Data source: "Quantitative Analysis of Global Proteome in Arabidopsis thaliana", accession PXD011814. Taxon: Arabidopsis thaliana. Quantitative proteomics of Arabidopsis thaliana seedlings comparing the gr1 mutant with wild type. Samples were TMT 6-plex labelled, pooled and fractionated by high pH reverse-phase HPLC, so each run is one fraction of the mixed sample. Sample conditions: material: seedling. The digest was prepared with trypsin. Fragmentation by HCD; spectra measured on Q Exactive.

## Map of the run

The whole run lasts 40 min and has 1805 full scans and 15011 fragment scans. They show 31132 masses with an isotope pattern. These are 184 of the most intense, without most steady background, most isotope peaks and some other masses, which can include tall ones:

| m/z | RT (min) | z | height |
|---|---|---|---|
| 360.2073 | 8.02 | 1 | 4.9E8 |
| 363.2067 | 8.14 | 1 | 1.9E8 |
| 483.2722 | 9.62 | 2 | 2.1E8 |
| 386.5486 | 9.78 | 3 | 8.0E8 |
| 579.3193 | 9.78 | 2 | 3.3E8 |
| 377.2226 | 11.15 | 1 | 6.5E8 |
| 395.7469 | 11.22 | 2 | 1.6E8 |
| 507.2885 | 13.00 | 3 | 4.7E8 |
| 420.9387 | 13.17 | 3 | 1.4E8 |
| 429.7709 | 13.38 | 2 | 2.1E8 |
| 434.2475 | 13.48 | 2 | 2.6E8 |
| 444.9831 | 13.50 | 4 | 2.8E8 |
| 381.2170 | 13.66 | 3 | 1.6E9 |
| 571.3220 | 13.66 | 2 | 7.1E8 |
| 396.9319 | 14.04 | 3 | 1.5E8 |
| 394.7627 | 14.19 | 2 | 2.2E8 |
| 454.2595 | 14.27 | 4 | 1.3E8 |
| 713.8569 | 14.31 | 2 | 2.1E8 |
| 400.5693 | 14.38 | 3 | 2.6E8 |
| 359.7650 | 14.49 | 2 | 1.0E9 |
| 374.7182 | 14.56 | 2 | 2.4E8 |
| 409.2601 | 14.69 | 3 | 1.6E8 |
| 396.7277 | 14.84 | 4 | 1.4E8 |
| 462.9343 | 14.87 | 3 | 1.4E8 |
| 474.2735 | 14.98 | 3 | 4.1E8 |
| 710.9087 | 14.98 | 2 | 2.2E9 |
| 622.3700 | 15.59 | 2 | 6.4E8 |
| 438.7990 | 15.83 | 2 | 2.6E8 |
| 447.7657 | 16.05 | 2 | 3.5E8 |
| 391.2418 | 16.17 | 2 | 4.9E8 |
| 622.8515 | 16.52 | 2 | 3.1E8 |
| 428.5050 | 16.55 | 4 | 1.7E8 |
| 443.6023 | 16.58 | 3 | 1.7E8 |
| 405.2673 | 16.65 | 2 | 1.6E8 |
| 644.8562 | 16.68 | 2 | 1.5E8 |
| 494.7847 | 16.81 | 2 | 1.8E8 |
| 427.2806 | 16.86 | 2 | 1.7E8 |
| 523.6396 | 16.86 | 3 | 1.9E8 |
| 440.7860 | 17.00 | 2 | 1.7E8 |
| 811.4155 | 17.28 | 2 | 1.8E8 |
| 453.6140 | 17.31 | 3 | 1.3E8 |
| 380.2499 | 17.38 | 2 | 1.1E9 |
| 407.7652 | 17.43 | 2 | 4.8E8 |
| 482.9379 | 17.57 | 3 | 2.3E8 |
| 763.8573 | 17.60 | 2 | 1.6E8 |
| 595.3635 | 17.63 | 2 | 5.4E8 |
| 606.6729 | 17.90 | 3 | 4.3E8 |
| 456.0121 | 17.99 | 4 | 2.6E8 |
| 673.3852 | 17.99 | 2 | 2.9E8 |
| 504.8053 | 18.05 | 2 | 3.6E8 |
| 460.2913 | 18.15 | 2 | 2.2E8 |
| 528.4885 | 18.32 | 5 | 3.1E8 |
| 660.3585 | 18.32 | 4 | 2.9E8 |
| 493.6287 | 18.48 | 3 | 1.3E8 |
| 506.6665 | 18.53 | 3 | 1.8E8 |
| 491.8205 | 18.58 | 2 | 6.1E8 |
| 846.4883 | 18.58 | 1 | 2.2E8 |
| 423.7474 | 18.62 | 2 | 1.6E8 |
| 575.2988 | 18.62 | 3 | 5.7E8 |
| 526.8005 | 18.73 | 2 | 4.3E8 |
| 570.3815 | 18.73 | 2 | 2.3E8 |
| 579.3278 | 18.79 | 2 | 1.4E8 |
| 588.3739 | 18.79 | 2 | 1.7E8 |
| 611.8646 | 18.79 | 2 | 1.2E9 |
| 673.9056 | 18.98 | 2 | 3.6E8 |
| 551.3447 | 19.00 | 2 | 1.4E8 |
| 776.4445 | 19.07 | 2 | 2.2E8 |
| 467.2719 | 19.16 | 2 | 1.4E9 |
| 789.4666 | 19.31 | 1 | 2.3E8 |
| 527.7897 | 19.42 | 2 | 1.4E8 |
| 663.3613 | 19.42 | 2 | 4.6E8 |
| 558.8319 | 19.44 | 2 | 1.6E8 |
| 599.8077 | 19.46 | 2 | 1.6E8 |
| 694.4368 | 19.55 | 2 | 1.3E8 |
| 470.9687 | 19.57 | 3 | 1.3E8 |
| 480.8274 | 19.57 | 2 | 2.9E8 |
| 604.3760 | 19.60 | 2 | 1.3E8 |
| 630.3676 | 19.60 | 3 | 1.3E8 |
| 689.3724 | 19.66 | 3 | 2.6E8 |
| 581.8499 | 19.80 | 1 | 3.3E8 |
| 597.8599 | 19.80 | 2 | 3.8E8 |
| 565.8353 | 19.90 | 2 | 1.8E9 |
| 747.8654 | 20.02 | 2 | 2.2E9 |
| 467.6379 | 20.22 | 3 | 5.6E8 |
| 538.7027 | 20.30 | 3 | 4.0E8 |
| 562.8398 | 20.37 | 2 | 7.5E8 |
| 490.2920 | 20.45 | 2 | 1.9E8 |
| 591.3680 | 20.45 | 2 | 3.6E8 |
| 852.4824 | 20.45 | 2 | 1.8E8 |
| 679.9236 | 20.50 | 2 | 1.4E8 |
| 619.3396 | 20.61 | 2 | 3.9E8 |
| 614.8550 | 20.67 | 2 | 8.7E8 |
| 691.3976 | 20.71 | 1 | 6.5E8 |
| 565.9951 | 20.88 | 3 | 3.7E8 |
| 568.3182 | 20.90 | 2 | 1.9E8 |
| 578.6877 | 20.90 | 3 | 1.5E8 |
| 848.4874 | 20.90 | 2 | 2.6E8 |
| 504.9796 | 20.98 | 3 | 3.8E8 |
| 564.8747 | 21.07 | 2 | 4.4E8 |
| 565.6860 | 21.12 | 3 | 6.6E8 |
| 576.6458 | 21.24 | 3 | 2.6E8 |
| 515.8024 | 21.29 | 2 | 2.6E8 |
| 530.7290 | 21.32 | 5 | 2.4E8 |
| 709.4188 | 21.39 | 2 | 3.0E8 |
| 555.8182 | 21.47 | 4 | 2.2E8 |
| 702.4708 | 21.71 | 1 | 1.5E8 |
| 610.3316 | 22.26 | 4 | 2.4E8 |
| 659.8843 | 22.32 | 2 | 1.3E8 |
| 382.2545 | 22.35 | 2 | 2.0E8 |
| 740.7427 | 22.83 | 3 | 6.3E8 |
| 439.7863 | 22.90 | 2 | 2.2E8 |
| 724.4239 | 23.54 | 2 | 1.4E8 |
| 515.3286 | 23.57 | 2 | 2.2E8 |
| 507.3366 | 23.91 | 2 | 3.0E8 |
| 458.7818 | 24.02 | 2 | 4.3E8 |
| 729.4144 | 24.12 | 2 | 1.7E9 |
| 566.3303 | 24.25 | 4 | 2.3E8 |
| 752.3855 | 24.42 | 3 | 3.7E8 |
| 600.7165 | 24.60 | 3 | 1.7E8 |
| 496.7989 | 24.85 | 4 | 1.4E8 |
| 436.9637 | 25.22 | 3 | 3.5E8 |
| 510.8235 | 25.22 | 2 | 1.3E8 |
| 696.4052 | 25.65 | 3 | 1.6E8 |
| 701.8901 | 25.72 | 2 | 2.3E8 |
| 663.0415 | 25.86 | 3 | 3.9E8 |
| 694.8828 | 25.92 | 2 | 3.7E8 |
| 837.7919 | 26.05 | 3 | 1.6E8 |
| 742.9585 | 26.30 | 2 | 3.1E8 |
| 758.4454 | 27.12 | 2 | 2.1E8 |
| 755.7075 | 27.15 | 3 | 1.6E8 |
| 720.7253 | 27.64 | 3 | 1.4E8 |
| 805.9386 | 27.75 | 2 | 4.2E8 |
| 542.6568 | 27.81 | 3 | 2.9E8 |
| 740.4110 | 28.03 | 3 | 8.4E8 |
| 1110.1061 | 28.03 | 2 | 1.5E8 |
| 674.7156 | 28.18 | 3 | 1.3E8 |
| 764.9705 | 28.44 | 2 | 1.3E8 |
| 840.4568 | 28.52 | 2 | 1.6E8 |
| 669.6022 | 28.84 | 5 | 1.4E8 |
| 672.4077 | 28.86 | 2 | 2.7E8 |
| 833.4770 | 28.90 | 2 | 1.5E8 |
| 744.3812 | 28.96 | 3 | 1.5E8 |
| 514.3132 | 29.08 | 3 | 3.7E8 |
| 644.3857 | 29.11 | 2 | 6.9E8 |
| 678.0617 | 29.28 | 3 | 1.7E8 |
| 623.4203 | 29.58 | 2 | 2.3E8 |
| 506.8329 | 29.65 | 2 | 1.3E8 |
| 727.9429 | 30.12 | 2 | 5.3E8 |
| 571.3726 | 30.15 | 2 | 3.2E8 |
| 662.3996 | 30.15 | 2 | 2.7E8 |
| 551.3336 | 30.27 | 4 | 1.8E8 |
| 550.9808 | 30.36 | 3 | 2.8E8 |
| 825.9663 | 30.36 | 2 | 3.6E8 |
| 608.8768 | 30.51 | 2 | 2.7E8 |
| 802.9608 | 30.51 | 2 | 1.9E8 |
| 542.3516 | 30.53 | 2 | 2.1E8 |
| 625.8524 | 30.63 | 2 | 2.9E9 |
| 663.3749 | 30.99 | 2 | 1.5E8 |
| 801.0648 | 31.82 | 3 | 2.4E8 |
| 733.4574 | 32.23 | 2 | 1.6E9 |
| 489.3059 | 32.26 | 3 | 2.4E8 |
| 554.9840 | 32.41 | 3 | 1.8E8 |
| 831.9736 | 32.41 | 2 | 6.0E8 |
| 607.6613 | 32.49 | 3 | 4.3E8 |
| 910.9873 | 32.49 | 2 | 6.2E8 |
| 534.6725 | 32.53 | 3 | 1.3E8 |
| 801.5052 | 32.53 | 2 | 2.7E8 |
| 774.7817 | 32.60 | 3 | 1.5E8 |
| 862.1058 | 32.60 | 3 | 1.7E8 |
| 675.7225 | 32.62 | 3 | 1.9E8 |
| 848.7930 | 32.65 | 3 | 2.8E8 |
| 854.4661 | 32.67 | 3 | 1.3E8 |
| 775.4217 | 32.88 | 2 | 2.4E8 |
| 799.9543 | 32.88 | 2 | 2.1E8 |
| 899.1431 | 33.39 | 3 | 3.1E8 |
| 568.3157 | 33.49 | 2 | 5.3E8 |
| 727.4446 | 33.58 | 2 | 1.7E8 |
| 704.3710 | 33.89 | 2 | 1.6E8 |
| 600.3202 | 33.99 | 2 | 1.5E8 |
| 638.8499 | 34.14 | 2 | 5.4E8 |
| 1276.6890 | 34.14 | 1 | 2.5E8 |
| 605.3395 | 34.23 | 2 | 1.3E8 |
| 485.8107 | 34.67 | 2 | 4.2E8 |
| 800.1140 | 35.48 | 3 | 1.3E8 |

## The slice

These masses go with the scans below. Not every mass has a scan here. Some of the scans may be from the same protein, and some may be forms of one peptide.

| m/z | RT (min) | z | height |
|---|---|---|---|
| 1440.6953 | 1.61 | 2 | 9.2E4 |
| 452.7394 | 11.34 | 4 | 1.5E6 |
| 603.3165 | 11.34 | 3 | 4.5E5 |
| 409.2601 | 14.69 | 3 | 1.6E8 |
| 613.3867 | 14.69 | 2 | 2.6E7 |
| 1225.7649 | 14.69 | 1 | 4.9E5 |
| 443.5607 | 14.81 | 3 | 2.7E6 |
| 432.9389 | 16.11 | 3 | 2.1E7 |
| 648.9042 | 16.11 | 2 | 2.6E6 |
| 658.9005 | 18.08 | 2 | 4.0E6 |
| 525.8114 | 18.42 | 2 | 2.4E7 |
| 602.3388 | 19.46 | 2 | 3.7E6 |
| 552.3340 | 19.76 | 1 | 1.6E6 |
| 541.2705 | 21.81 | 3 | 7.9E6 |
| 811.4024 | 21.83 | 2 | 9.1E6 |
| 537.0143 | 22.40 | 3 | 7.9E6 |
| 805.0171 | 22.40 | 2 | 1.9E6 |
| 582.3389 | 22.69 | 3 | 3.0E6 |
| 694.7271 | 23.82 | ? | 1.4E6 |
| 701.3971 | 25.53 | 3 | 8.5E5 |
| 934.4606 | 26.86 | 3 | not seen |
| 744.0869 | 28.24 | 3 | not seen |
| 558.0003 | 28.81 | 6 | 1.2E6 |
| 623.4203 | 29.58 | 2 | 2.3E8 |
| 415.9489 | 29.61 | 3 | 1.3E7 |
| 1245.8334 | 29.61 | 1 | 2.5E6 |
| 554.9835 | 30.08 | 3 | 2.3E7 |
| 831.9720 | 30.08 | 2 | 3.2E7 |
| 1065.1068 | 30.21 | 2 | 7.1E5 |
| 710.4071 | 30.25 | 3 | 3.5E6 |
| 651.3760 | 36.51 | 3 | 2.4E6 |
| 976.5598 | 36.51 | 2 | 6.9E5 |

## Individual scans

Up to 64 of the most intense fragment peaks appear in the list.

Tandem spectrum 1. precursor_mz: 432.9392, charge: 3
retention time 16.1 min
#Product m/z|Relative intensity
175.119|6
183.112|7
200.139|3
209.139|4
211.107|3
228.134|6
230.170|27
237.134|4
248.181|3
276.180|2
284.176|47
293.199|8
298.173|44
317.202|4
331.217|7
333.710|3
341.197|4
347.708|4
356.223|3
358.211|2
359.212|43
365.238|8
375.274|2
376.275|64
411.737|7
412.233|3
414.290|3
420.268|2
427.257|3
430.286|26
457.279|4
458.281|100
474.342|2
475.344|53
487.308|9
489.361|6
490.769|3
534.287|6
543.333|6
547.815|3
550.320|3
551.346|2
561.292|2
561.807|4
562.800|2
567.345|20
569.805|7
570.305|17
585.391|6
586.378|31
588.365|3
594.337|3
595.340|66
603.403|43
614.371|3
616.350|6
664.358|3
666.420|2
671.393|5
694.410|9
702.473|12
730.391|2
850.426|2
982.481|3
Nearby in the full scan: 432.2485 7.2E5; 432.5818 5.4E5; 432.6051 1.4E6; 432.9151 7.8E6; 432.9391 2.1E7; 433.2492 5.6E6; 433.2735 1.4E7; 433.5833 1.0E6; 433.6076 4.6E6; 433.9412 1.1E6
Peak labels: {"y1": 376.28, "y2": 475.34, "y3": 603.40, "y4": 702.47, "y5^2": 420.27, "b1": 359.21, "b2": 458.28, "b3": 595.34, "b3^2": 298.17, "b4": 694.41, "b4^2": 347.71, "b5^2": 411.74, "y3-18": 585.39, "y3-17": 586.38, "a1": 331.22, "a2": 430.29, "a3": 567.35, "internal VQ-28": 200.14, "internal VH-28": 209.14, "internal VQ": 228.13, "internal VH": 237.13, "tag ion": 230.17}
Peptide candidates:
1. [TMT6plex]-EVHVQVK[TMT6plex]: 99%

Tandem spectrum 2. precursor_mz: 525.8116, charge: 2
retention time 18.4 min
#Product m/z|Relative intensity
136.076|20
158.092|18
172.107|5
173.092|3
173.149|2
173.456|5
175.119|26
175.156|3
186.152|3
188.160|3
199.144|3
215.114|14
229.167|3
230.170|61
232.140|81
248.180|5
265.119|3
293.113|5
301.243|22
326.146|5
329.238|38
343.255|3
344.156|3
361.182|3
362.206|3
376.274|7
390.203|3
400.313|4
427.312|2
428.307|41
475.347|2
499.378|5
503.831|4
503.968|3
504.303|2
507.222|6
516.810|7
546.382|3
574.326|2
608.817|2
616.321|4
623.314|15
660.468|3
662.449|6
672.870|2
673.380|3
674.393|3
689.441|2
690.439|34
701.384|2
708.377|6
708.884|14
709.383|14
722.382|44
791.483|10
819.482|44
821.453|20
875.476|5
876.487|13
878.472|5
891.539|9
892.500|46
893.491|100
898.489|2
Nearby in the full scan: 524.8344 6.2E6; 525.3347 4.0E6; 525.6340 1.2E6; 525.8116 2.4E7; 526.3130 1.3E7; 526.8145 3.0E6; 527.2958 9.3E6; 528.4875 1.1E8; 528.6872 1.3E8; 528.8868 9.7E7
Peak labels: {"y1": 175.12, "y2": 232.14, "y3": 361.18, "y5": 623.31, "y6": 722.38, "b1": 329.24, "b2": 428.31, "b4": 690.44, "b5": 819.48, "y1-17": 158.09, "y2-17": 215.11, "y3-17": 344.16, "y4-17": 507.22, "a1": 301.24, "a2": 400.31, "a3": 499.38, "a5": 791.48, "p-18^2": 516.81, "internal VV": 199.14, "internal YE-28": 265.12, "internal YE": 293.11, "internal VVY": 362.21, "imm(Y)": 136.08, "tag ion": 230.17}
Peptide candidates:
1. [TMT6plex]-VVVYEGR: 90%

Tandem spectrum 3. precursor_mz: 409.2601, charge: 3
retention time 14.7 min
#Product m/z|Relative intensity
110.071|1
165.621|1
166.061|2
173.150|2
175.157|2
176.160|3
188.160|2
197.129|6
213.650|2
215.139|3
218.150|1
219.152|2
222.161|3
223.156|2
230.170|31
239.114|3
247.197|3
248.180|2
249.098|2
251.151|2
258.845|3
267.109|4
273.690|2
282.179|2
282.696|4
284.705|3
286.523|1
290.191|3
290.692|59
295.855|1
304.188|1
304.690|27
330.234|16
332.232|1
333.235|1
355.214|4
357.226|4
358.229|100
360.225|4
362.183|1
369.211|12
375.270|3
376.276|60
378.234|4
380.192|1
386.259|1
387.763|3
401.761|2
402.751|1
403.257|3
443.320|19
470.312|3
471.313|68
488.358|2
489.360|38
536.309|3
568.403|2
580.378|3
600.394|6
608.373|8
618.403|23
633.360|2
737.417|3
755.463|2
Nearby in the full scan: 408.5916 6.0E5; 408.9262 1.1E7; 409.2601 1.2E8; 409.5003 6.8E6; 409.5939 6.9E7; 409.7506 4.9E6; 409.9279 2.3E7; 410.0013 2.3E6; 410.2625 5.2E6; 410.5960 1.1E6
Peak labels: {"y1": 376.28, "y2": 489.36, "y3": 618.40, "y4": 755.46, "y4^2": 378.23, "b2": 358.23, "b3": 471.31, "b4": 608.37, "b4^2": 304.69, "b5": 737.42, "b5^2": 369.21, "y3-18": 600.39, "a2": 330.23, "a3": 443.32, "a4": 580.38, "p-18^3": 403.26, "internal LH-28": 223.16, "internal HE-28": 239.11, "internal HE-18": 249.10, "internal LH": 251.15, "internal HE": 267.11, "internal LHE-18": 362.18, "internal LHE": 380.19, "imm(H)": 110.07, "tag ion": 230.17}
Peptide candidates:
1. [TMT6plex]-GALHELK[TMT6plex]: 99%

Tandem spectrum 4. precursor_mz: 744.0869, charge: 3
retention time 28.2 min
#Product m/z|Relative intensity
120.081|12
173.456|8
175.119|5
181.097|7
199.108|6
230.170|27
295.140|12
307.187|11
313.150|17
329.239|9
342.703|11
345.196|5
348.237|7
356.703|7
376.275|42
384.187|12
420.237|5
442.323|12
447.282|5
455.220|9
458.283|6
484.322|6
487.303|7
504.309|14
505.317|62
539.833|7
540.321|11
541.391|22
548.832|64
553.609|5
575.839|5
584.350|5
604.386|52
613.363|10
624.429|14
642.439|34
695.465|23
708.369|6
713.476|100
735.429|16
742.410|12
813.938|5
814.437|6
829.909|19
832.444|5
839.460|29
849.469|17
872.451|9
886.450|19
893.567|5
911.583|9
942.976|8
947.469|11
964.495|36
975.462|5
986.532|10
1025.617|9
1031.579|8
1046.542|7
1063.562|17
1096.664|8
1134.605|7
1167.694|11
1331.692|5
Peak labels: {"y1": 376.28, "y2": 505.32, "y3": 604.39, "y4": 735.43, "y5": 849.47, "y6": 964.50, "y7": 1063.56, "y8": 1134.61, "b1": 329.24, "b2": 442.32, "b3": 541.39, "b4": 642.44, "b5": 713.48, "b7": 911.58, "b8": 1025.62, "b9": 1096.66, "b10": 1167.69, "y2-18": 487.30, "y5-17": 832.44, "y6-17": 947.47, "y7-17": 1046.54, "y15-17^2": 886.45, "b4-18": 624.43, "b5-18": 695.47, "b7-18": 893.57, "internal PT-18": 181.10, "internal PT": 199.11, "internal PTN-18": 295.14, "internal PTN": 313.15, "internal APTN": 384.19, "tag ion": 230.17}
Peptide candidates:
1. [TMT6plex]-VLVTAPTNAAVDNMVEK[TMT6plex]: 99%

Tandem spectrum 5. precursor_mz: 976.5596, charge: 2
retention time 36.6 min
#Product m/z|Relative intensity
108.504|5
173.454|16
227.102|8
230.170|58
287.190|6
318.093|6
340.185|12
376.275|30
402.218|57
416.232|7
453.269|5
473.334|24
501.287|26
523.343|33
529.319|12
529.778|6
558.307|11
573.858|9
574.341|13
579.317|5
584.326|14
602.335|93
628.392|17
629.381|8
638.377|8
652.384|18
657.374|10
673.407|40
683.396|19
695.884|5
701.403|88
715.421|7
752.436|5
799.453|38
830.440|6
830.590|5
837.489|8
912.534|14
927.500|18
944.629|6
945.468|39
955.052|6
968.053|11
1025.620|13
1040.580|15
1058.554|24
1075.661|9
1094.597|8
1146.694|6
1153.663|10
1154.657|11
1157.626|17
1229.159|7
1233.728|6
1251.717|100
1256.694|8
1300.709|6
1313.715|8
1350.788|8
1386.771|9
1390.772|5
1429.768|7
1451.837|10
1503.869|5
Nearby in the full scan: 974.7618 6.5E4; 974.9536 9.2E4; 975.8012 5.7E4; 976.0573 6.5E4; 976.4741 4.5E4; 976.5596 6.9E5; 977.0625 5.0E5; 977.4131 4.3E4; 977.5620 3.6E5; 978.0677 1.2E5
Peak labels: {"y1": 376.28, "y2": 523.34, "y3": 652.38, "y4": 799.45, "y5": 912.53, "y6": 1025.62, "y7": 1154.66, "y8": 1251.72, "y9": 1350.79, "y10": 1451.84, "b1": 287.19, "b2": 402.22, "b3": 501.29, "b4": 602.34, "b5": 701.40, "b7": 927.50, "b8": 1040.58, "b9": 1153.66, "b11": 1429.77, "b4-18": 584.33, "b5-18": 683.40, "a4": 574.34, "a5": 673.41, "p-17^2": 968.05, "internal PE": 227.10, "internal PEL": 340.19, "internal PELI": 453.27, "tag ion": 230.17}
Peptide candidates:
1. [TMT6plex]-GDVTVPELIFEFK[TMT6plex]: 99%

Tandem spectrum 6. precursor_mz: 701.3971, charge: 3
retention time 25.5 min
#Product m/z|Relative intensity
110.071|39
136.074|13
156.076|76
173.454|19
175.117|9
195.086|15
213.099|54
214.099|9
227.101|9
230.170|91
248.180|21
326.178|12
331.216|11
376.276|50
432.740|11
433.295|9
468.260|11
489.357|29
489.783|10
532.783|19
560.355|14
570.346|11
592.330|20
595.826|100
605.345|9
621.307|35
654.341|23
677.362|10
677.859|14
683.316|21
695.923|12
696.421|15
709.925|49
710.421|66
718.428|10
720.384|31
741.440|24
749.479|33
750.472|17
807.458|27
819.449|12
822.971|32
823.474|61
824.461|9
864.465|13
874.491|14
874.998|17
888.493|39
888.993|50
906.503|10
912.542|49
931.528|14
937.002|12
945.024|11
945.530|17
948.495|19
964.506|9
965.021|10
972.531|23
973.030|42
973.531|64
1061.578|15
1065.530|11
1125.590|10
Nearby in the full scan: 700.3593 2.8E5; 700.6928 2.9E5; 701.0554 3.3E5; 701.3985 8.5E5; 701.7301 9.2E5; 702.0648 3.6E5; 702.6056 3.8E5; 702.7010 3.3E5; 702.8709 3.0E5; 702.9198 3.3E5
Peak labels: {"y1": 376.28, "y2": 489.36, "y4": 749.48, "y5": 912.54, "y8^2": 741.44, "b3": 621.31, "b4^2": 489.78, "b6^2": 595.83, "b7^2": 677.36, "internal DK[TMT6plex]P": 570.35, "imm(Y)": 136.07, "tag ion": 230.17, "b7^2 13C": 677.86}
Peptide candidates:
1. [TMT6plex]-FEDK[TMT6plex]PDYPYLK[TMT6plex]: 99%

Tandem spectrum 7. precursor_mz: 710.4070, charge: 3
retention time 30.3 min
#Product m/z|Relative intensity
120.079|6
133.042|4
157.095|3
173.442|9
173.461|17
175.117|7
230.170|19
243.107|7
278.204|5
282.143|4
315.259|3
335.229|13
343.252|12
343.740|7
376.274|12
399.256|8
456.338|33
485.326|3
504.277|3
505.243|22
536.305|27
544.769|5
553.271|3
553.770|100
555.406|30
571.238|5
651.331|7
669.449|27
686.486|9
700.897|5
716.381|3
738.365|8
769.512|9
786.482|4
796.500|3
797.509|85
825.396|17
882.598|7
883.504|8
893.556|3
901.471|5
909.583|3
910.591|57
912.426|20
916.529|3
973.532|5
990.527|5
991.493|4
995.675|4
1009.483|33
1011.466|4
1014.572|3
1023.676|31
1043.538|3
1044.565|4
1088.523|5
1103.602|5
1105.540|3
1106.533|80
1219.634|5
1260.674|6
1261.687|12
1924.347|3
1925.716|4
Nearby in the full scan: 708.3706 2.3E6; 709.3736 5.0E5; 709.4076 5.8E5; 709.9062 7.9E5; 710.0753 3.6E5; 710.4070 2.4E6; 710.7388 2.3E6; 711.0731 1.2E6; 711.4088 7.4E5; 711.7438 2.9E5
Peak labels: {"y1": 376.27, "y2": 536.31, "y3": 651.33, "y4": 738.37, "y5": 825.40, "y6": 912.43, "y7": 1009.48, "y7^2": 505.24, "y8": 1106.53, "y8^2": 553.77, "b1": 343.25, "b2": 456.34, "b3": 555.41, "b4": 669.45, "b5": 797.51, "b6": 910.59, "b7": 1023.68, "y8-18": 1088.52, "y8-18^2": 544.77, "b6-17": 893.56, "a1": 315.26, "a5": 769.51, "a6": 882.60, "a7": 995.68, "internal NQ": 243.11, "internal PPS": 282.14, "internal PPSSSD": 571.24, "imm(C(cam))": 133.04, "tag ion": 230.17}
Peptide candidates:
1. [TMT6plex]-LIVNQLLPPSSSDC[Carbamidomethyl]K[TMT6plex]: 99%

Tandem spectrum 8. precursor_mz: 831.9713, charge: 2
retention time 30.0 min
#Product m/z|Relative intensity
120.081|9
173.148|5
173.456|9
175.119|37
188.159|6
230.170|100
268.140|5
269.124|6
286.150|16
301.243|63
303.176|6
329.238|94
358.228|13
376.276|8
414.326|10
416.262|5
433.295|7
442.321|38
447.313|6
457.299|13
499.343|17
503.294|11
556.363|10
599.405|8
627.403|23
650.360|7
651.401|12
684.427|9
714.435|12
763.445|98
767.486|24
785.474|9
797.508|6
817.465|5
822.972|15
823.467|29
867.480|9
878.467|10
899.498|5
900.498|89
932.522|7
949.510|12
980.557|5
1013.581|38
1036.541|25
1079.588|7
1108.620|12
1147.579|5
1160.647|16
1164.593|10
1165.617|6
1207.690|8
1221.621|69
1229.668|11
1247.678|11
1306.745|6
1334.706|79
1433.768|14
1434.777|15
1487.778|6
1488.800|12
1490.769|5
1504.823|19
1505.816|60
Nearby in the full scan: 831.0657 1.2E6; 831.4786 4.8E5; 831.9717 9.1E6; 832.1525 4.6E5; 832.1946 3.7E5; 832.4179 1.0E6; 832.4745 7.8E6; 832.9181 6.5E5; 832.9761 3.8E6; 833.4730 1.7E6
Peak labels: {"y1": 175.12, "y2": 303.18, "y3": 416.26, "y4": 503.29, "y5": 650.36, "y6": 763.45, "y7": 878.47, "y8": 949.51, "y9": 1036.54, "y10": 1164.59, "y11": 1221.62, "y12": 1334.71, "b1": 329.24, "b2": 442.32, "b3": 499.34, "b4": 627.40, "b5": 714.44, "b6": 785.47, "b7": 900.50, "b8": 1013.58, "b9": 1160.65, "b10": 1247.68, "y2-17": 286.15, "y10-17": 1147.58, "b10-18": 1229.67, "a1": 301.24, "a2": 414.33, "a4": 599.41, "p-18^2": 822.97, "imm(F)": 120.08, "tag ion": 230.17, "p-18^2 13C": 823.47}
Peptide candidates:
1. [TMT6plex]-VIGQSADLFSLQR: 99%

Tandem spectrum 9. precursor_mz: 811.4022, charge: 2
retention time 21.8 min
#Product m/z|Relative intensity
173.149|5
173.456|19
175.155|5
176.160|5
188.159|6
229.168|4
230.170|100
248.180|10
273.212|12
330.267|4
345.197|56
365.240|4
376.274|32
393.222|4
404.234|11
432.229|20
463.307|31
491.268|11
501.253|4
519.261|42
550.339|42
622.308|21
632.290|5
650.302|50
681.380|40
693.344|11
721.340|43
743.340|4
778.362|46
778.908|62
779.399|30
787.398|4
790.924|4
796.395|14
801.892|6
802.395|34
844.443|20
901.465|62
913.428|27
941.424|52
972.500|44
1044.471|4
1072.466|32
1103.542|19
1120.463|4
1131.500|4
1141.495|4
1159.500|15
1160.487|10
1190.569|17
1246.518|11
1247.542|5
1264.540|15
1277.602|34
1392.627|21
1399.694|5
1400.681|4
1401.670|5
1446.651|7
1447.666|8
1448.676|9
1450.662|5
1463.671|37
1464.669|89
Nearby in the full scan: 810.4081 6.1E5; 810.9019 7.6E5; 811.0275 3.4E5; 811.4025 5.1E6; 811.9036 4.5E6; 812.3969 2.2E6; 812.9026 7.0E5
Peak labels: {"y1": 376.27, "y2": 463.31, "y3": 550.34, "y4": 681.38, "y5": 844.44, "y6": 901.47, "y7": 972.50, "y8": 1103.54, "y9": 1190.57, "y10": 1277.60, "b1": 345.20, "b2": 432.23, "b3": 519.26, "b4": 650.30, "b5": 721.34, "b6": 778.36, "b7": 941.42, "b8": 1072.47, "b9": 1159.50, "b10": 1246.52, "b3-18": 501.25, "b4-18": 632.29, "b9-18": 1141.50, "a2": 404.23, "a3": 491.27, "a4": 622.31, "a5": 693.34, "a7": 913.43, "a8": 1044.47, "a9": 1131.50, "p-18^2": 802.40, "tag ion": 230.17}
Peptide candidates:
1. [TMT6plex]-DSSMAGYMSSK[TMT6plex]: 99%

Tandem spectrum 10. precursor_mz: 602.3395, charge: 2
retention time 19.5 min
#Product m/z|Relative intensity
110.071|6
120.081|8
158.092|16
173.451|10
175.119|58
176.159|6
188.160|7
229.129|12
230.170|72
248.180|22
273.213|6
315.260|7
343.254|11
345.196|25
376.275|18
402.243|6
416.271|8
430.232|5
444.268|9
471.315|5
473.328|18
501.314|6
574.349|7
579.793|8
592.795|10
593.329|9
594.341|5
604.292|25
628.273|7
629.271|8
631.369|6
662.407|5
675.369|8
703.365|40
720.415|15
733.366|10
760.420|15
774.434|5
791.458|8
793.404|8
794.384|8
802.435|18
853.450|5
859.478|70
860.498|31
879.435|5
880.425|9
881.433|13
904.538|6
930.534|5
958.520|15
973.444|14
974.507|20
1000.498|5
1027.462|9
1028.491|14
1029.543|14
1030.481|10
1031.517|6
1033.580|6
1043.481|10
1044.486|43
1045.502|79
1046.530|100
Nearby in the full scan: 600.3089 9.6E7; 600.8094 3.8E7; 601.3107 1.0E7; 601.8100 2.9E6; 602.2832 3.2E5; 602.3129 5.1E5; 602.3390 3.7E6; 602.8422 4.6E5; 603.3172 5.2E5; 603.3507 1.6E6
Peak labels: {"y1": 175.12, "y4": 402.24, "y5": 501.31, "y7": 760.42, "y8": 859.48, "b1": 345.20, "b2": 444.27, "b3": 604.29, "b4": 703.37, "b5": 802.44, "b7": 958.52, "b8": 1029.54, "y1-17": 158.09, "y2-17": 229.13, "a2": 416.27, "a4": 675.37, "a5": 774.43, "p-18^2": 593.33, "tag ion": 230.17}
Peptide candidates:
1. [TMT6plex]-DVC[Carbamidomethyl]VVGVAR: 99%

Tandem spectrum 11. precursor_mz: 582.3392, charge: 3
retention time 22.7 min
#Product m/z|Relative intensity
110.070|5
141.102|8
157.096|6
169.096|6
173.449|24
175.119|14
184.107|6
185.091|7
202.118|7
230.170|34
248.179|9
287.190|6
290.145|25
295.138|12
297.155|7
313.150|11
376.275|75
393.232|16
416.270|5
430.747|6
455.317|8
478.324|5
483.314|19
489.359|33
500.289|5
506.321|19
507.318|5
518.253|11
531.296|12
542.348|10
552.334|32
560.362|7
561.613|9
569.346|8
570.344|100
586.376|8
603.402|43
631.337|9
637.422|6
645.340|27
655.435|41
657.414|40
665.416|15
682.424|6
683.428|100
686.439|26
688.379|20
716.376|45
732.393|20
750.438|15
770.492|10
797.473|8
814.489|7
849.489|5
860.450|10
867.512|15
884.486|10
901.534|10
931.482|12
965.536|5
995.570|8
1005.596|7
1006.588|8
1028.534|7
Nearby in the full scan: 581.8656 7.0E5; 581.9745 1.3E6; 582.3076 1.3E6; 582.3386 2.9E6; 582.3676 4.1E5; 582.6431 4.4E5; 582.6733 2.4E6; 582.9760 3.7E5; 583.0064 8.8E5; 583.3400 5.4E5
Peak labels: {"y1": 376.28, "y2": 489.36, "y3": 603.40, "y4": 750.44, "y6": 965.54, "b1": 287.19, "b3": 483.31, "b4": 570.34, "b5": 683.43, "b7": 867.51, "b8": 995.57, "y3-17": 586.38, "y4-64": 686.44, "y6-64": 901.53, "b4-18": 552.33, "b5-18": 665.42, "a3": 455.32, "a4": 542.35, "a5": 655.44, "internal PS-28": 157.10, "internal PS": 185.09, "internal PSQ-18": 295.14, "internal PSQ": 313.15, "tag ion": 230.17}
Peptide candidates:
1. [TMT6plex]-GPVSLPSQM[Oxidation]NLK[TMT6plex]: 99%

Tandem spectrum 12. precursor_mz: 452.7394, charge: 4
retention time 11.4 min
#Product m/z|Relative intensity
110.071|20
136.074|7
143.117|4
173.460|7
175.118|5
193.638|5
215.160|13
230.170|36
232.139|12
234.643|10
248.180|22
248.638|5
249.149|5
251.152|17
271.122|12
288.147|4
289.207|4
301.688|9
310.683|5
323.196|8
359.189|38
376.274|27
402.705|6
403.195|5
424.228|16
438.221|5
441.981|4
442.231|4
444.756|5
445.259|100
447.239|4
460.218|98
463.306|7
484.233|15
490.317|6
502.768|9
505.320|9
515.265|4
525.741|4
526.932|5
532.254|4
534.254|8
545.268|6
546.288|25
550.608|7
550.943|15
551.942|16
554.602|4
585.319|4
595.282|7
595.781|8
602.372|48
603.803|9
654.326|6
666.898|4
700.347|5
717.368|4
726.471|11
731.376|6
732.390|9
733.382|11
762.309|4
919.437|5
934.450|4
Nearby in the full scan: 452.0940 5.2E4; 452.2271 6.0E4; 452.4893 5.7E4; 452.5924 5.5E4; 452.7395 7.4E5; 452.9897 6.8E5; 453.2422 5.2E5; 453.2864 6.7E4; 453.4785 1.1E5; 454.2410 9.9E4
Peak labels: {"y1": 376.27, "y2": 505.32, "y3": 602.37, "y3^2": 301.69, "y5^2": 445.26, "y6^2": 502.77, "y7^2": 546.29, "y8^2": 603.80, "y9^2": 654.33, "b1^2": 193.64, "b2^2": 251.15, "b4": 717.37, "b4^2": 359.19, "b5^2": 402.71, "b6": 919.44, "b6^2": 460.22, "b7^2": 525.74, "b3-17": 585.32, "b4-17": 700.35, "b8-17^2": 595.28, "internal MR": 288.15, "tag ion": 230.17, "b8-17^2 13C": 595.78}
Peptide candidates:
1. [TMT6plex]-RDTDSDMRPEK[TMT6plex]: 99%

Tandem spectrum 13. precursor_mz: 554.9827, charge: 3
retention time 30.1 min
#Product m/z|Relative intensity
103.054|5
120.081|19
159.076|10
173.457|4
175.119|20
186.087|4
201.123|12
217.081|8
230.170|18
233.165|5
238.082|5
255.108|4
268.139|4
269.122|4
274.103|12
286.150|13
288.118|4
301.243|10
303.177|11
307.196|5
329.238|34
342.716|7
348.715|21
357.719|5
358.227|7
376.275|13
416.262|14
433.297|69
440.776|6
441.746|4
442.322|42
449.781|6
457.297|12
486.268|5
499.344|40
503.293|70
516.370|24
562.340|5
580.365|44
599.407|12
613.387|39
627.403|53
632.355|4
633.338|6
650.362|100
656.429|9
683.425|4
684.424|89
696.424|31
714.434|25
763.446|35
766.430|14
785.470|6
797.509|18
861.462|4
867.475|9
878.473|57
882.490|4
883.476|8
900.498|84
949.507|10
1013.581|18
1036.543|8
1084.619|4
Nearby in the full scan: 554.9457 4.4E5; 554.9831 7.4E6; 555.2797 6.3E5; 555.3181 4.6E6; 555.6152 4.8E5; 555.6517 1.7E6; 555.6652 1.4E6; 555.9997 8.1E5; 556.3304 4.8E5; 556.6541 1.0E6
Same neutral mass as scan 8, in a different charge state and at about the same time. The peaks in common include scan 8's y2, y3, y4, y5, y6, y7, y8 and y9.
Peak labels: {"y1": 175.12, "y2": 303.18, "y3": 416.26, "y4": 503.29, "y5": 650.36, "y6": 763.45, "y7": 878.47, "y8": 949.51, "y9": 1036.54, "b1": 329.24, "b2": 442.32, "b3": 499.34, "b4": 627.40, "b5": 714.43, "b6": 785.47, "b7": 900.50, "b8": 1013.58, "y2-17": 286.15, "y4-17": 486.27, "y5-18": 632.36, "y5-17": 633.34, "b5-18": 696.42, "b7-18": 882.49, "b7-17": 883.48, "a1": 301.24, "a4": 599.41, "internal SA": 159.08, "internal GQ": 186.09, "internal SL": 201.12, "internal SAD": 274.10, "imm(F)": 120.08, "tag ion": 230.17}
Peptide candidates:
1. [TMT6plex]-VIGQSADLFSLQR: 99%

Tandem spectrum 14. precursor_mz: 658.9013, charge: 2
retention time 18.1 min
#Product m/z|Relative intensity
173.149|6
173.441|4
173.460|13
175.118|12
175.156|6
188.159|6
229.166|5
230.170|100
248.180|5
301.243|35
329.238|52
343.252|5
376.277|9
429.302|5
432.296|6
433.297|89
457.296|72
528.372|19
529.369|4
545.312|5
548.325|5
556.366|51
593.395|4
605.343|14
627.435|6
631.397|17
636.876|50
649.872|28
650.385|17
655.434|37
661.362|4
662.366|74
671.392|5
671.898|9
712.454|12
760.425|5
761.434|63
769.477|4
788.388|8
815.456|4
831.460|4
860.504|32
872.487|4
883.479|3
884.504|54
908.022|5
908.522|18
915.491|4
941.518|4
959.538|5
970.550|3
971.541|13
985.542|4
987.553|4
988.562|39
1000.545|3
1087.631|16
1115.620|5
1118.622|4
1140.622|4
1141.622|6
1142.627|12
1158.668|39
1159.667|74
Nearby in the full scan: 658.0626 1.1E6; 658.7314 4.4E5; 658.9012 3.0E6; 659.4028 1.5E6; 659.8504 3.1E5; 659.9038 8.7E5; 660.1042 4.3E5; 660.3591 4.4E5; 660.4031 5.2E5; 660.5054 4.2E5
Peak labels: {"y1": 376.28, "y2": 433.30, "y3": 548.33, "y4": 605.34, "y5": 662.37, "y6": 761.43, "y7": 860.50, "y8": 988.56, "b1": 329.24, "b2": 457.30, "b3": 556.37, "b4": 655.43, "b5": 712.45, "b6": 769.48, "b7": 884.50, "b8": 941.52, "y8-18": 970.55, "y8-17": 971.54, "a1": 301.24, "a2": 429.30, "a3": 528.37, "a4": 627.44, "p-17^2": 650.39, "tag ion": 230.17}
Peptide candidates:
1. [TMT6plex]-VQVVGGDGK[TMT6plex]: 99%

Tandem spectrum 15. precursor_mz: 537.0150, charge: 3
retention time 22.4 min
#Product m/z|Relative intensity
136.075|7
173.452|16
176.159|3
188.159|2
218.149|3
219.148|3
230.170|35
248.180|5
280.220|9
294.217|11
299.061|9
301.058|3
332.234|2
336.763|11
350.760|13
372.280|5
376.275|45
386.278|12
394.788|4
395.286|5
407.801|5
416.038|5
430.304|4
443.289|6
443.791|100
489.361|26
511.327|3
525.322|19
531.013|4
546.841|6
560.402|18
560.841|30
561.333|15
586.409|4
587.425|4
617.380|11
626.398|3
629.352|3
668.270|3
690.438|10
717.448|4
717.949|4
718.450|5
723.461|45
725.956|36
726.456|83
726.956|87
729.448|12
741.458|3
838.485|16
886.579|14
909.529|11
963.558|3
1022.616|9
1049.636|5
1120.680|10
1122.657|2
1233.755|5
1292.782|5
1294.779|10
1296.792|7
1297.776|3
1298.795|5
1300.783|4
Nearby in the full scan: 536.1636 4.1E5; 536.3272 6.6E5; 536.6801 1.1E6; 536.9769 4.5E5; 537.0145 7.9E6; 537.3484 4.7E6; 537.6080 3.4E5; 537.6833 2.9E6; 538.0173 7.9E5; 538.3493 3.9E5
Peak labels: {"y1": 376.28, "y2": 489.36, "y3": 560.40, "y4": 723.46, "y5": 838.49, "y6": 909.53, "y7": 1022.62, "b1": 587.43, "b1^2": 294.22, "b2^2": 350.76, "b3^2": 386.28, "b4": 886.58, "b4^2": 443.79, "b5": 1049.64, "b5^2": 525.32, "b6": 1120.68, "b6^2": 560.84, "b7": 1233.76, "b7^2": 617.38, "p-18^3": 531.01, "imm(Y)": 136.08, "tag ion": 230.17}
Peptide candidates:
1. [TMT6plex]-K[TMT6plex]LADYAIK[TMT6plex]: 99%

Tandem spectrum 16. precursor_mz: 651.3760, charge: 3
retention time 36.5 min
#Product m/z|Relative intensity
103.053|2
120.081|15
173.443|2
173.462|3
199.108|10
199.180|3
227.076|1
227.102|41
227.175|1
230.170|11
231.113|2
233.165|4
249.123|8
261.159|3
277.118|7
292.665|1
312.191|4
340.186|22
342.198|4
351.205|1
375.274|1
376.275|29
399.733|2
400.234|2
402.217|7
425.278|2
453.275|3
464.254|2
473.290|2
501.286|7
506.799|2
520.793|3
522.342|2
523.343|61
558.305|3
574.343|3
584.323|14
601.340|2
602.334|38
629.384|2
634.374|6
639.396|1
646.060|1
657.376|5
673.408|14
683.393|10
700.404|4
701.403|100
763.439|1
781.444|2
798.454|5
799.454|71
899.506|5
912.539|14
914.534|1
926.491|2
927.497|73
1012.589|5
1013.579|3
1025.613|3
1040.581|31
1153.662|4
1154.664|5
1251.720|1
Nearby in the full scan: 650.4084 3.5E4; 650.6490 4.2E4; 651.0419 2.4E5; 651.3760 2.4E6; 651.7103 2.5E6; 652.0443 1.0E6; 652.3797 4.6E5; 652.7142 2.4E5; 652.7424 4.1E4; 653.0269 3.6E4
Same neutral mass as scan 5, in a different charge state and at about the same time. Recurring here: that scan's b9, y1, y2, y4, y5, y6, y7 and y8.
Peak labels: {"y1": 376.28, "y2": 523.34, "y4": 799.45, "y4^2": 400.23, "y5": 912.54, "y6": 1025.61, "y7": 1154.66, "y8": 1251.72, "b2": 402.22, "b3": 501.29, "b4": 602.33, "b5": 701.40, "b6": 798.45, "b7": 927.50, "b8": 1040.58, "b9": 1153.66, "y3-18": 634.37, "y4-18": 781.44, "b4-18": 584.32, "b5-18": 683.39, "a3": 473.29, "a4": 574.34, "a5": 673.41, "a7": 899.51, "a8": 1012.59, "internal PE-28": 199.11, "internal LI-28": 199.18, "internal PE": 227.10, "internal LI": 227.18, "internal IF-28": 233.17, "internal FE-28": 249.12, "internal IF": 261.16, "internal FE": 277.12, "internal PEL": 340.19, "imm(F)": 120.08, "tag ion": 230.17}
Peptide candidates:
1. [TMT6plex]-GDVTVPELIFEFK[TMT6plex]: 99%

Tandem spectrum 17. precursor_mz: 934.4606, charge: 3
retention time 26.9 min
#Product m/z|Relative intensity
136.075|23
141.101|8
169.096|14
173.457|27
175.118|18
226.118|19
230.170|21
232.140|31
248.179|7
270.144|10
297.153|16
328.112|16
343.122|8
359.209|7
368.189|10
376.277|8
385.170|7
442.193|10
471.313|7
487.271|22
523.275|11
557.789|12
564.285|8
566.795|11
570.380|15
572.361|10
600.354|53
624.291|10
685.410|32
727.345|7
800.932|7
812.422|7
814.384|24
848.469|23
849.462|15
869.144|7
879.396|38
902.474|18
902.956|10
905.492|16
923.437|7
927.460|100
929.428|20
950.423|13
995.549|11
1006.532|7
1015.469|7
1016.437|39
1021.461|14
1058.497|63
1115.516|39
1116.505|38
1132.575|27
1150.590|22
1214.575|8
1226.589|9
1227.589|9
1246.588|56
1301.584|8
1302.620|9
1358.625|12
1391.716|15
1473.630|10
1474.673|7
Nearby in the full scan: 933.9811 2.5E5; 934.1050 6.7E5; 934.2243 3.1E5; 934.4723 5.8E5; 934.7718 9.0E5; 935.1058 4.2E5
Peak labels: {"y1": 175.12, "y2": 232.14, "y8": 879.40, "y9": 950.42, "y10": 1021.46, "y12": 1246.59, "y21^2": 1058.50, "b2": 471.31, "b3": 570.38, "b4": 685.41, "b5": 848.47, "b6": 905.49, "b7": 1006.53, "b9": 1150.59, "b12": 1391.72, "b9-18": 1132.58, "internal APT": 270.14, "internal PQA": 297.15, "internal PQAA": 368.19, "imm(Y)": 136.08, "tag ion": 230.17}
Peptide candidates:
1. [TMT6plex]-QLVDYGTGSLGAYPQAAPTNYGN[Deamidated]GR selected as M+1: 70%
2. [TMT6plex]-QLVDYGTGSLGAYPQAAPTN[Deamidated]YGNGR selected as M+1: 5%
3. none of these: 25%

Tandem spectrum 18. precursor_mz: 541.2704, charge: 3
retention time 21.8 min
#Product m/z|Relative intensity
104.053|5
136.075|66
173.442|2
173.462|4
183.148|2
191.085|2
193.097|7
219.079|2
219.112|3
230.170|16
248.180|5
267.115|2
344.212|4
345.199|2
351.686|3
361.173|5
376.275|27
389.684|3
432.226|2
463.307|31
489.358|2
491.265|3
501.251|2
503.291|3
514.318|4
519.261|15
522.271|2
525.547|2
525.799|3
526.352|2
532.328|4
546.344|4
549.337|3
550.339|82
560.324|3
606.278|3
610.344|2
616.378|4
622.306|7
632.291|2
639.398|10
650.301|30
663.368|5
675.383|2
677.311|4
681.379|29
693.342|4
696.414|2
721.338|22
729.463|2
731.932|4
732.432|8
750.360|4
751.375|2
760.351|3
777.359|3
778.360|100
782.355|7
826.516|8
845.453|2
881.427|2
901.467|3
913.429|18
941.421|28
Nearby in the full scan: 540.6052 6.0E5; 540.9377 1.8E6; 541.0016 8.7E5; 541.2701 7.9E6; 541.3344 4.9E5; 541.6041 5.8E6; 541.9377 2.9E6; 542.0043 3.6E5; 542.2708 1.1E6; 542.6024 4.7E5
Same neutral mass as scan 9, in a different charge state and at about the same time. The peaks in common include scan 9's b5, b6, b7, y1, y2, y3, y4 and y6.
Peak labels: {"y1": 376.28, "y2": 463.31, "y3": 550.34, "y4": 681.38, "y6": 901.47, "b1": 345.20, "b2": 432.23, "b3": 519.26, "b4": 650.30, "b5": 721.34, "b6": 778.36, "b7": 941.42, "y3-18": 532.33, "y4-18": 663.37, "b3-18": 501.25, "b4-18": 632.29, "b6-18": 760.35, "a3": 491.27, "a4": 622.31, "a5": 693.34, "a6": 750.36, "a7": 913.43, "internal SM-28": 191.09, "internal SM": 219.08, "imm(M)": 104.05, "imm(Y)": 136.08, "tag ion": 230.17}
Peptide candidates:
1. [TMT6plex]-DSSMAGYMSSK[TMT6plex]: 99%

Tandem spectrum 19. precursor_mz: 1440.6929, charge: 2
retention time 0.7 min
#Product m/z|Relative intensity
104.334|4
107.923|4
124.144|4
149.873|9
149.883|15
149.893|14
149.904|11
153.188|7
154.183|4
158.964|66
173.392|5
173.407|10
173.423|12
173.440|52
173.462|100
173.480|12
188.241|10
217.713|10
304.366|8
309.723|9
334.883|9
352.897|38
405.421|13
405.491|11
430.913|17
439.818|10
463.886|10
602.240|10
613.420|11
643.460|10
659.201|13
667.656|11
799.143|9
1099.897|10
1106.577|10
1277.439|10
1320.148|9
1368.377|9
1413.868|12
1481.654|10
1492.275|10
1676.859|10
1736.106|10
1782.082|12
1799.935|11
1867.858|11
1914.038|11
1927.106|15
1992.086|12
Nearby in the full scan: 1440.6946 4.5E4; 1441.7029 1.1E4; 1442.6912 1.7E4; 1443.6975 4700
Peak labels: none made
Peptide candidates: unknown

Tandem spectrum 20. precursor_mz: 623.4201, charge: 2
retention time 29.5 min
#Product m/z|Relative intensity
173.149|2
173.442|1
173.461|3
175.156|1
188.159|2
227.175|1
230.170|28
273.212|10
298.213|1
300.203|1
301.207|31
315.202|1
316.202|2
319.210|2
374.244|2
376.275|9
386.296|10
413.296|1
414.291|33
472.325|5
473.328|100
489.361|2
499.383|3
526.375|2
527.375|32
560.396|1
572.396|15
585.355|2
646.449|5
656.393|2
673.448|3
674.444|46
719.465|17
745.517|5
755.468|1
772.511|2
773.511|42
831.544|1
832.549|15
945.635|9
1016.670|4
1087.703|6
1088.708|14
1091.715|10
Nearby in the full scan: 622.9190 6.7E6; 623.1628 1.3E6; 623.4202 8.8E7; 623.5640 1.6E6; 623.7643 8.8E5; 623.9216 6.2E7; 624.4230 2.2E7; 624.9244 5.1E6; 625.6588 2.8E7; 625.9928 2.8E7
Peak labels: {"y1": 376.28, "y2": 473.33, "y3": 572.40, "y4": 719.47, "y5": 832.55, "y6": 945.64, "b1": 301.21, "b2": 414.29, "b3": 527.38, "b4": 674.44, "b5": 773.51, "a1": 273.21, "a2": 386.30, "a3": 499.38, "a4": 646.45, "a5": 745.52, "internal IL": 227.18, "internal ILF": 374.24, "tag ion": 230.17}
Peptide candidates:
1. [TMT6plex]-AILFVPK[TMT6plex]: 99%

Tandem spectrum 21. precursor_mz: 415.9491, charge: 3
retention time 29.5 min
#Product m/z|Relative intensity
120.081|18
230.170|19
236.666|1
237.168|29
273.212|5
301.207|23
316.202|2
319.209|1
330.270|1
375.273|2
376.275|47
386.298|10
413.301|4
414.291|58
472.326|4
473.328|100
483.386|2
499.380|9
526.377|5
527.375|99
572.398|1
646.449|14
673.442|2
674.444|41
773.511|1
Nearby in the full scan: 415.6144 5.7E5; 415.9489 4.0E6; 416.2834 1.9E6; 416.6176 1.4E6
Same neutral mass as scan 20, in a different charge state and at about the same time. Shared peaks include that scan's b1, b2, b3, b4, b5, y1, y2 and y3.
Peak labels: {"y1": 376.28, "y2": 473.33, "y2^2": 237.17, "y3": 572.40, "b1": 301.21, "b2": 414.29, "b3": 527.38, "b4": 674.44, "b5": 773.51, "a1": 273.21, "a2": 386.30, "a3": 499.38, "a4": 646.45, "imm(F)": 120.08, "tag ion": 230.17}
Peptide candidates:
1. [TMT6plex]-AILFVPK[TMT6plex]: 99%

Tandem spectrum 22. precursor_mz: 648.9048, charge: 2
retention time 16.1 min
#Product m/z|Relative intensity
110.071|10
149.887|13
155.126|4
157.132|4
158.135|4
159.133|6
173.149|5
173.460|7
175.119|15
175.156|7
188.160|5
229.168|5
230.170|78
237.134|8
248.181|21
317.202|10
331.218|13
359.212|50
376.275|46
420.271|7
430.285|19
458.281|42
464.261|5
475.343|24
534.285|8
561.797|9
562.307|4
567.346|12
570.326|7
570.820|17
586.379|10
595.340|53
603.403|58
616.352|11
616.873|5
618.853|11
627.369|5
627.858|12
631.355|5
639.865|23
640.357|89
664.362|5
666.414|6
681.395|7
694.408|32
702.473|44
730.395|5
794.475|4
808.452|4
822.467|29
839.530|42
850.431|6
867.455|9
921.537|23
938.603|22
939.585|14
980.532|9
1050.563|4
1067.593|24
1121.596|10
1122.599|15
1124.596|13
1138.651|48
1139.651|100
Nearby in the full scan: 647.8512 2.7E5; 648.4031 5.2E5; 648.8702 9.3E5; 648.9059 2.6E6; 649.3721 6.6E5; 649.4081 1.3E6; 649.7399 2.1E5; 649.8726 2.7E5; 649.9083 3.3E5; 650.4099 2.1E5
The same neutral mass as scan 1, in a different charge state and at about the same time. Shared peaks include that scan's b2, b3, b4, y1, y2, y3, y4 and y5^2.
Peak labels: {"y1": 376.28, "y2": 475.34, "y3": 603.40, "y4": 702.47, "y5": 839.53, "y5^2": 420.27, "y6": 938.60, "b1": 359.21, "b2": 458.28, "b3": 595.34, "b4": 694.41, "b5": 822.47, "b6": 921.54, "y3-17": 586.38, "a1": 331.22, "a2": 430.29, "a3": 567.35, "a4": 666.41, "a5": 794.48, "internal VH": 237.13, "internal VHVQ": 464.26, "imm(H)": 110.07, "tag ion": 230.17}
Peptide candidates:
1. [TMT6plex]-EVHVQVK[TMT6plex]: 99%

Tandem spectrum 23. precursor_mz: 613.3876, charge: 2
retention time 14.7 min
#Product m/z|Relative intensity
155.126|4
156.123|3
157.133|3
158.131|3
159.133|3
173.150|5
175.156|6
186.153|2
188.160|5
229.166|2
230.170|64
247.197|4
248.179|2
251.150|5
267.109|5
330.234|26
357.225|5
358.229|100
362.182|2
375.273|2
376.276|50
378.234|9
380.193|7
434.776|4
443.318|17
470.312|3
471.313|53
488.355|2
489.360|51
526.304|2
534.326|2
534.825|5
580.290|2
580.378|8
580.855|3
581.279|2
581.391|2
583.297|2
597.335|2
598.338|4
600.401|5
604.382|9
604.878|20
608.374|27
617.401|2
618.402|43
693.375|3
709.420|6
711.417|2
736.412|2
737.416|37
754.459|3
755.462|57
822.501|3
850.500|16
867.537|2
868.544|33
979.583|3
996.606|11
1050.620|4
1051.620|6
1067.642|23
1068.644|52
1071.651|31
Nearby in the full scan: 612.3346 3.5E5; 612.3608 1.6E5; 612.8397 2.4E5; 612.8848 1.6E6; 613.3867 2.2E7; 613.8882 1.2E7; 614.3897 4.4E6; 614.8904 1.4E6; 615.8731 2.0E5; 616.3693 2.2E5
Same neutral mass as scan 3, at another charge and at about the same time. Shared peaks include scan 3's b3, b4, b5, y1, y2, y3, y4 and y4^2.
Peak labels: {"y1": 376.28, "y2": 489.36, "y3": 618.40, "y4": 755.46, "y4^2": 378.23, "y5": 868.54, "y5^2": 434.78, "b2": 358.23, "b3": 471.31, "b4": 608.37, "b5": 737.42, "b6": 850.50, "a2": 330.23, "a3": 443.32, "a4": 580.38, "a5": 709.42, "a6": 822.50, "p-18^2": 604.38, "p-17^2": 604.88, "internal LH": 251.15, "internal HE": 267.11, "internal LHE-18": 362.18, "internal LHE": 380.19, "tag ion": 230.17}
Peptide candidates:
1. [TMT6plex]-GALHELK[TMT6plex]: 95%

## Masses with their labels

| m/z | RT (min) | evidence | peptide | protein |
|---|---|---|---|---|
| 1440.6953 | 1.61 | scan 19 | unknown | - |
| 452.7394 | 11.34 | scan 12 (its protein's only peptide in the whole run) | [TMT6plex]-RDTDSDMRPEK[TMT6plex] | CBP20 (rests on one peptide) |
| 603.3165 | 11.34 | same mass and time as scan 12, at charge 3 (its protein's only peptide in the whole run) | [TMT6plex]-RDTDSDMRPEK[TMT6plex] | CBP20 (rests on one peptide) |
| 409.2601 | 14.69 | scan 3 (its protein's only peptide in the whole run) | [TMT6plex]-GALHELK[TMT6plex] | hypothetical protein (A0A7G2DV54) (rests on one peptide) |
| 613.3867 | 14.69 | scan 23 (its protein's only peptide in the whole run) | [TMT6plex]-GALHELK[TMT6plex] | hypothetical protein (A0A7G2DV54) (rests on one peptide) |
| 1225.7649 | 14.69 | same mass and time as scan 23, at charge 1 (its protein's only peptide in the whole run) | [TMT6plex]-GALHELK[TMT6plex] | hypothetical protein (A0A7G2DV54) (rests on one peptide) |
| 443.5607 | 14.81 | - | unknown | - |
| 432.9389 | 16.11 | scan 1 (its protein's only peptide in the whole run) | [TMT6plex]-EVHVQVK[TMT6plex] | S-ACP-DES5 (rests on one peptide) |
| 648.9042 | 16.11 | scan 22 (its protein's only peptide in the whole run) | [TMT6plex]-EVHVQVK[TMT6plex] | S-ACP-DES5 (rests on one peptide) |
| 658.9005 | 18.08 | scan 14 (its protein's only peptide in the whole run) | [TMT6plex]-VQVVGGDGK[TMT6plex] | At1g07750/F24B9_13 (Q9LQQ3) (rests on one peptide) |
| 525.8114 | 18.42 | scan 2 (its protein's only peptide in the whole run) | [TMT6plex]-VVVYEGR | Carboxymethylenebutenolidase homolog (F4HYC8) (rests on one peptide) |
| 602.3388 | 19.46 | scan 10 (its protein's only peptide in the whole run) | [TMT6plex]-DVC[Carbamidomethyl]VVGVAR | ACCT1 (rests on one peptide) |
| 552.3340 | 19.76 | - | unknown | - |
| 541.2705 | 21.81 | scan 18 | [TMT6plex]-DSSMAGYMSSK[TMT6plex] | HSP90-2 |
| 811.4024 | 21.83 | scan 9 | [TMT6plex]-DSSMAGYMSSK[TMT6plex] | HSP90-2 |
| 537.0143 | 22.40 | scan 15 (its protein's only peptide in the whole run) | [TMT6plex]-K[TMT6plex]LADYAIK[TMT6plex] | Selenoprotein O (A0A178U9F5) (rests on one peptide) |
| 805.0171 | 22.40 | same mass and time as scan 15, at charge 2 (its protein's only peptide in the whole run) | [TMT6plex]-K[TMT6plex]LADYAIK[TMT6plex] | Selenoprotein O (A0A178U9F5) (rests on one peptide) |
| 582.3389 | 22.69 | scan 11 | [TMT6plex]-GPVSLPSQM[Oxidation]NLK[TMT6plex] | Peptidase A1 domain-containing protein (A0A178VK55) |
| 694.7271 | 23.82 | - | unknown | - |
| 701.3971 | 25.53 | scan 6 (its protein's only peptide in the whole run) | [TMT6plex]-FEDK[TMT6plex]PDYPYLK[TMT6plex] | CKL8 (rests on one peptide) |
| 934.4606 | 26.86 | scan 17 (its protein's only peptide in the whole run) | [TMT6plex]-QLVDYGTGSLGAYPQAAPTNYGN[Deamidated]GR selected as M+1 (uncertain) | CBP20, if the peptide is right (rests on one peptide) |
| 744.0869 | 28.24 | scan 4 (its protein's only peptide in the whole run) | [TMT6plex]-VLVTAPTNAAVDNMVEK[TMT6plex] | Helicase ATP-binding domain-containing protein (A0A178UJD5) (rests on one peptide) |
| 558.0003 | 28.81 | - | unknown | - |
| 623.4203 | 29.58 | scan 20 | [TMT6plex]-AILFVPK[TMT6plex] | HSP90-2 (or a close relative) |
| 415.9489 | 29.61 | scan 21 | [TMT6plex]-AILFVPK[TMT6plex] | HSP90-2 (or a close relative) |
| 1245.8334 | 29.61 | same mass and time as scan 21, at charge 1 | [TMT6plex]-AILFVPK[TMT6plex] | HSP90-2 (or a close relative) |
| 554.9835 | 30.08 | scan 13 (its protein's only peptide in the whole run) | [TMT6plex]-VIGQSADLFSLQR | hypothetical protein (A0A5S9X0A3) (rests on one peptide) |
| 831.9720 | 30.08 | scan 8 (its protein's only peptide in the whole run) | [TMT6plex]-VIGQSADLFSLQR | hypothetical protein (A0A5S9X0A3) (rests on one peptide) |
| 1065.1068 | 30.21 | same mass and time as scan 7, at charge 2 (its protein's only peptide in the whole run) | [TMT6plex]-LIVNQLLPPSSSDC[Carbamidomethyl]K[TMT6plex] | GET3B (rests on one peptide) |
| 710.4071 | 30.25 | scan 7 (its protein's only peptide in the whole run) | [TMT6plex]-LIVNQLLPPSSSDC[Carbamidomethyl]K[TMT6plex] | GET3B (rests on one peptide) |
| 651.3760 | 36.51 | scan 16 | [TMT6plex]-GDVTVPELIFEFK[TMT6plex] | Peptidase A1 domain-containing protein (A0A178VK55) |
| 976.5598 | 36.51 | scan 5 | [TMT6plex]-GDVTVPELIFEFK[TMT6plex] | Peptidase A1 domain-containing protein (A0A178VK55) |

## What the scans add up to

- Scans 5, 11 and 16: 2 peptides of Peptidase A1 domain-containing protein (AXX17_At3g46910, A0A178VK55). These scans cover residues 235-246 and 386-398 of its 470 residues.
- Scans 9, 18, 20 and 21: 2 peptides of Heat shock protein 90-2 (HSP90-2, P55737). These scans cover residues 310-316 and 592-602 of its 699 residues. 1 of the peptides could also come from a close relative.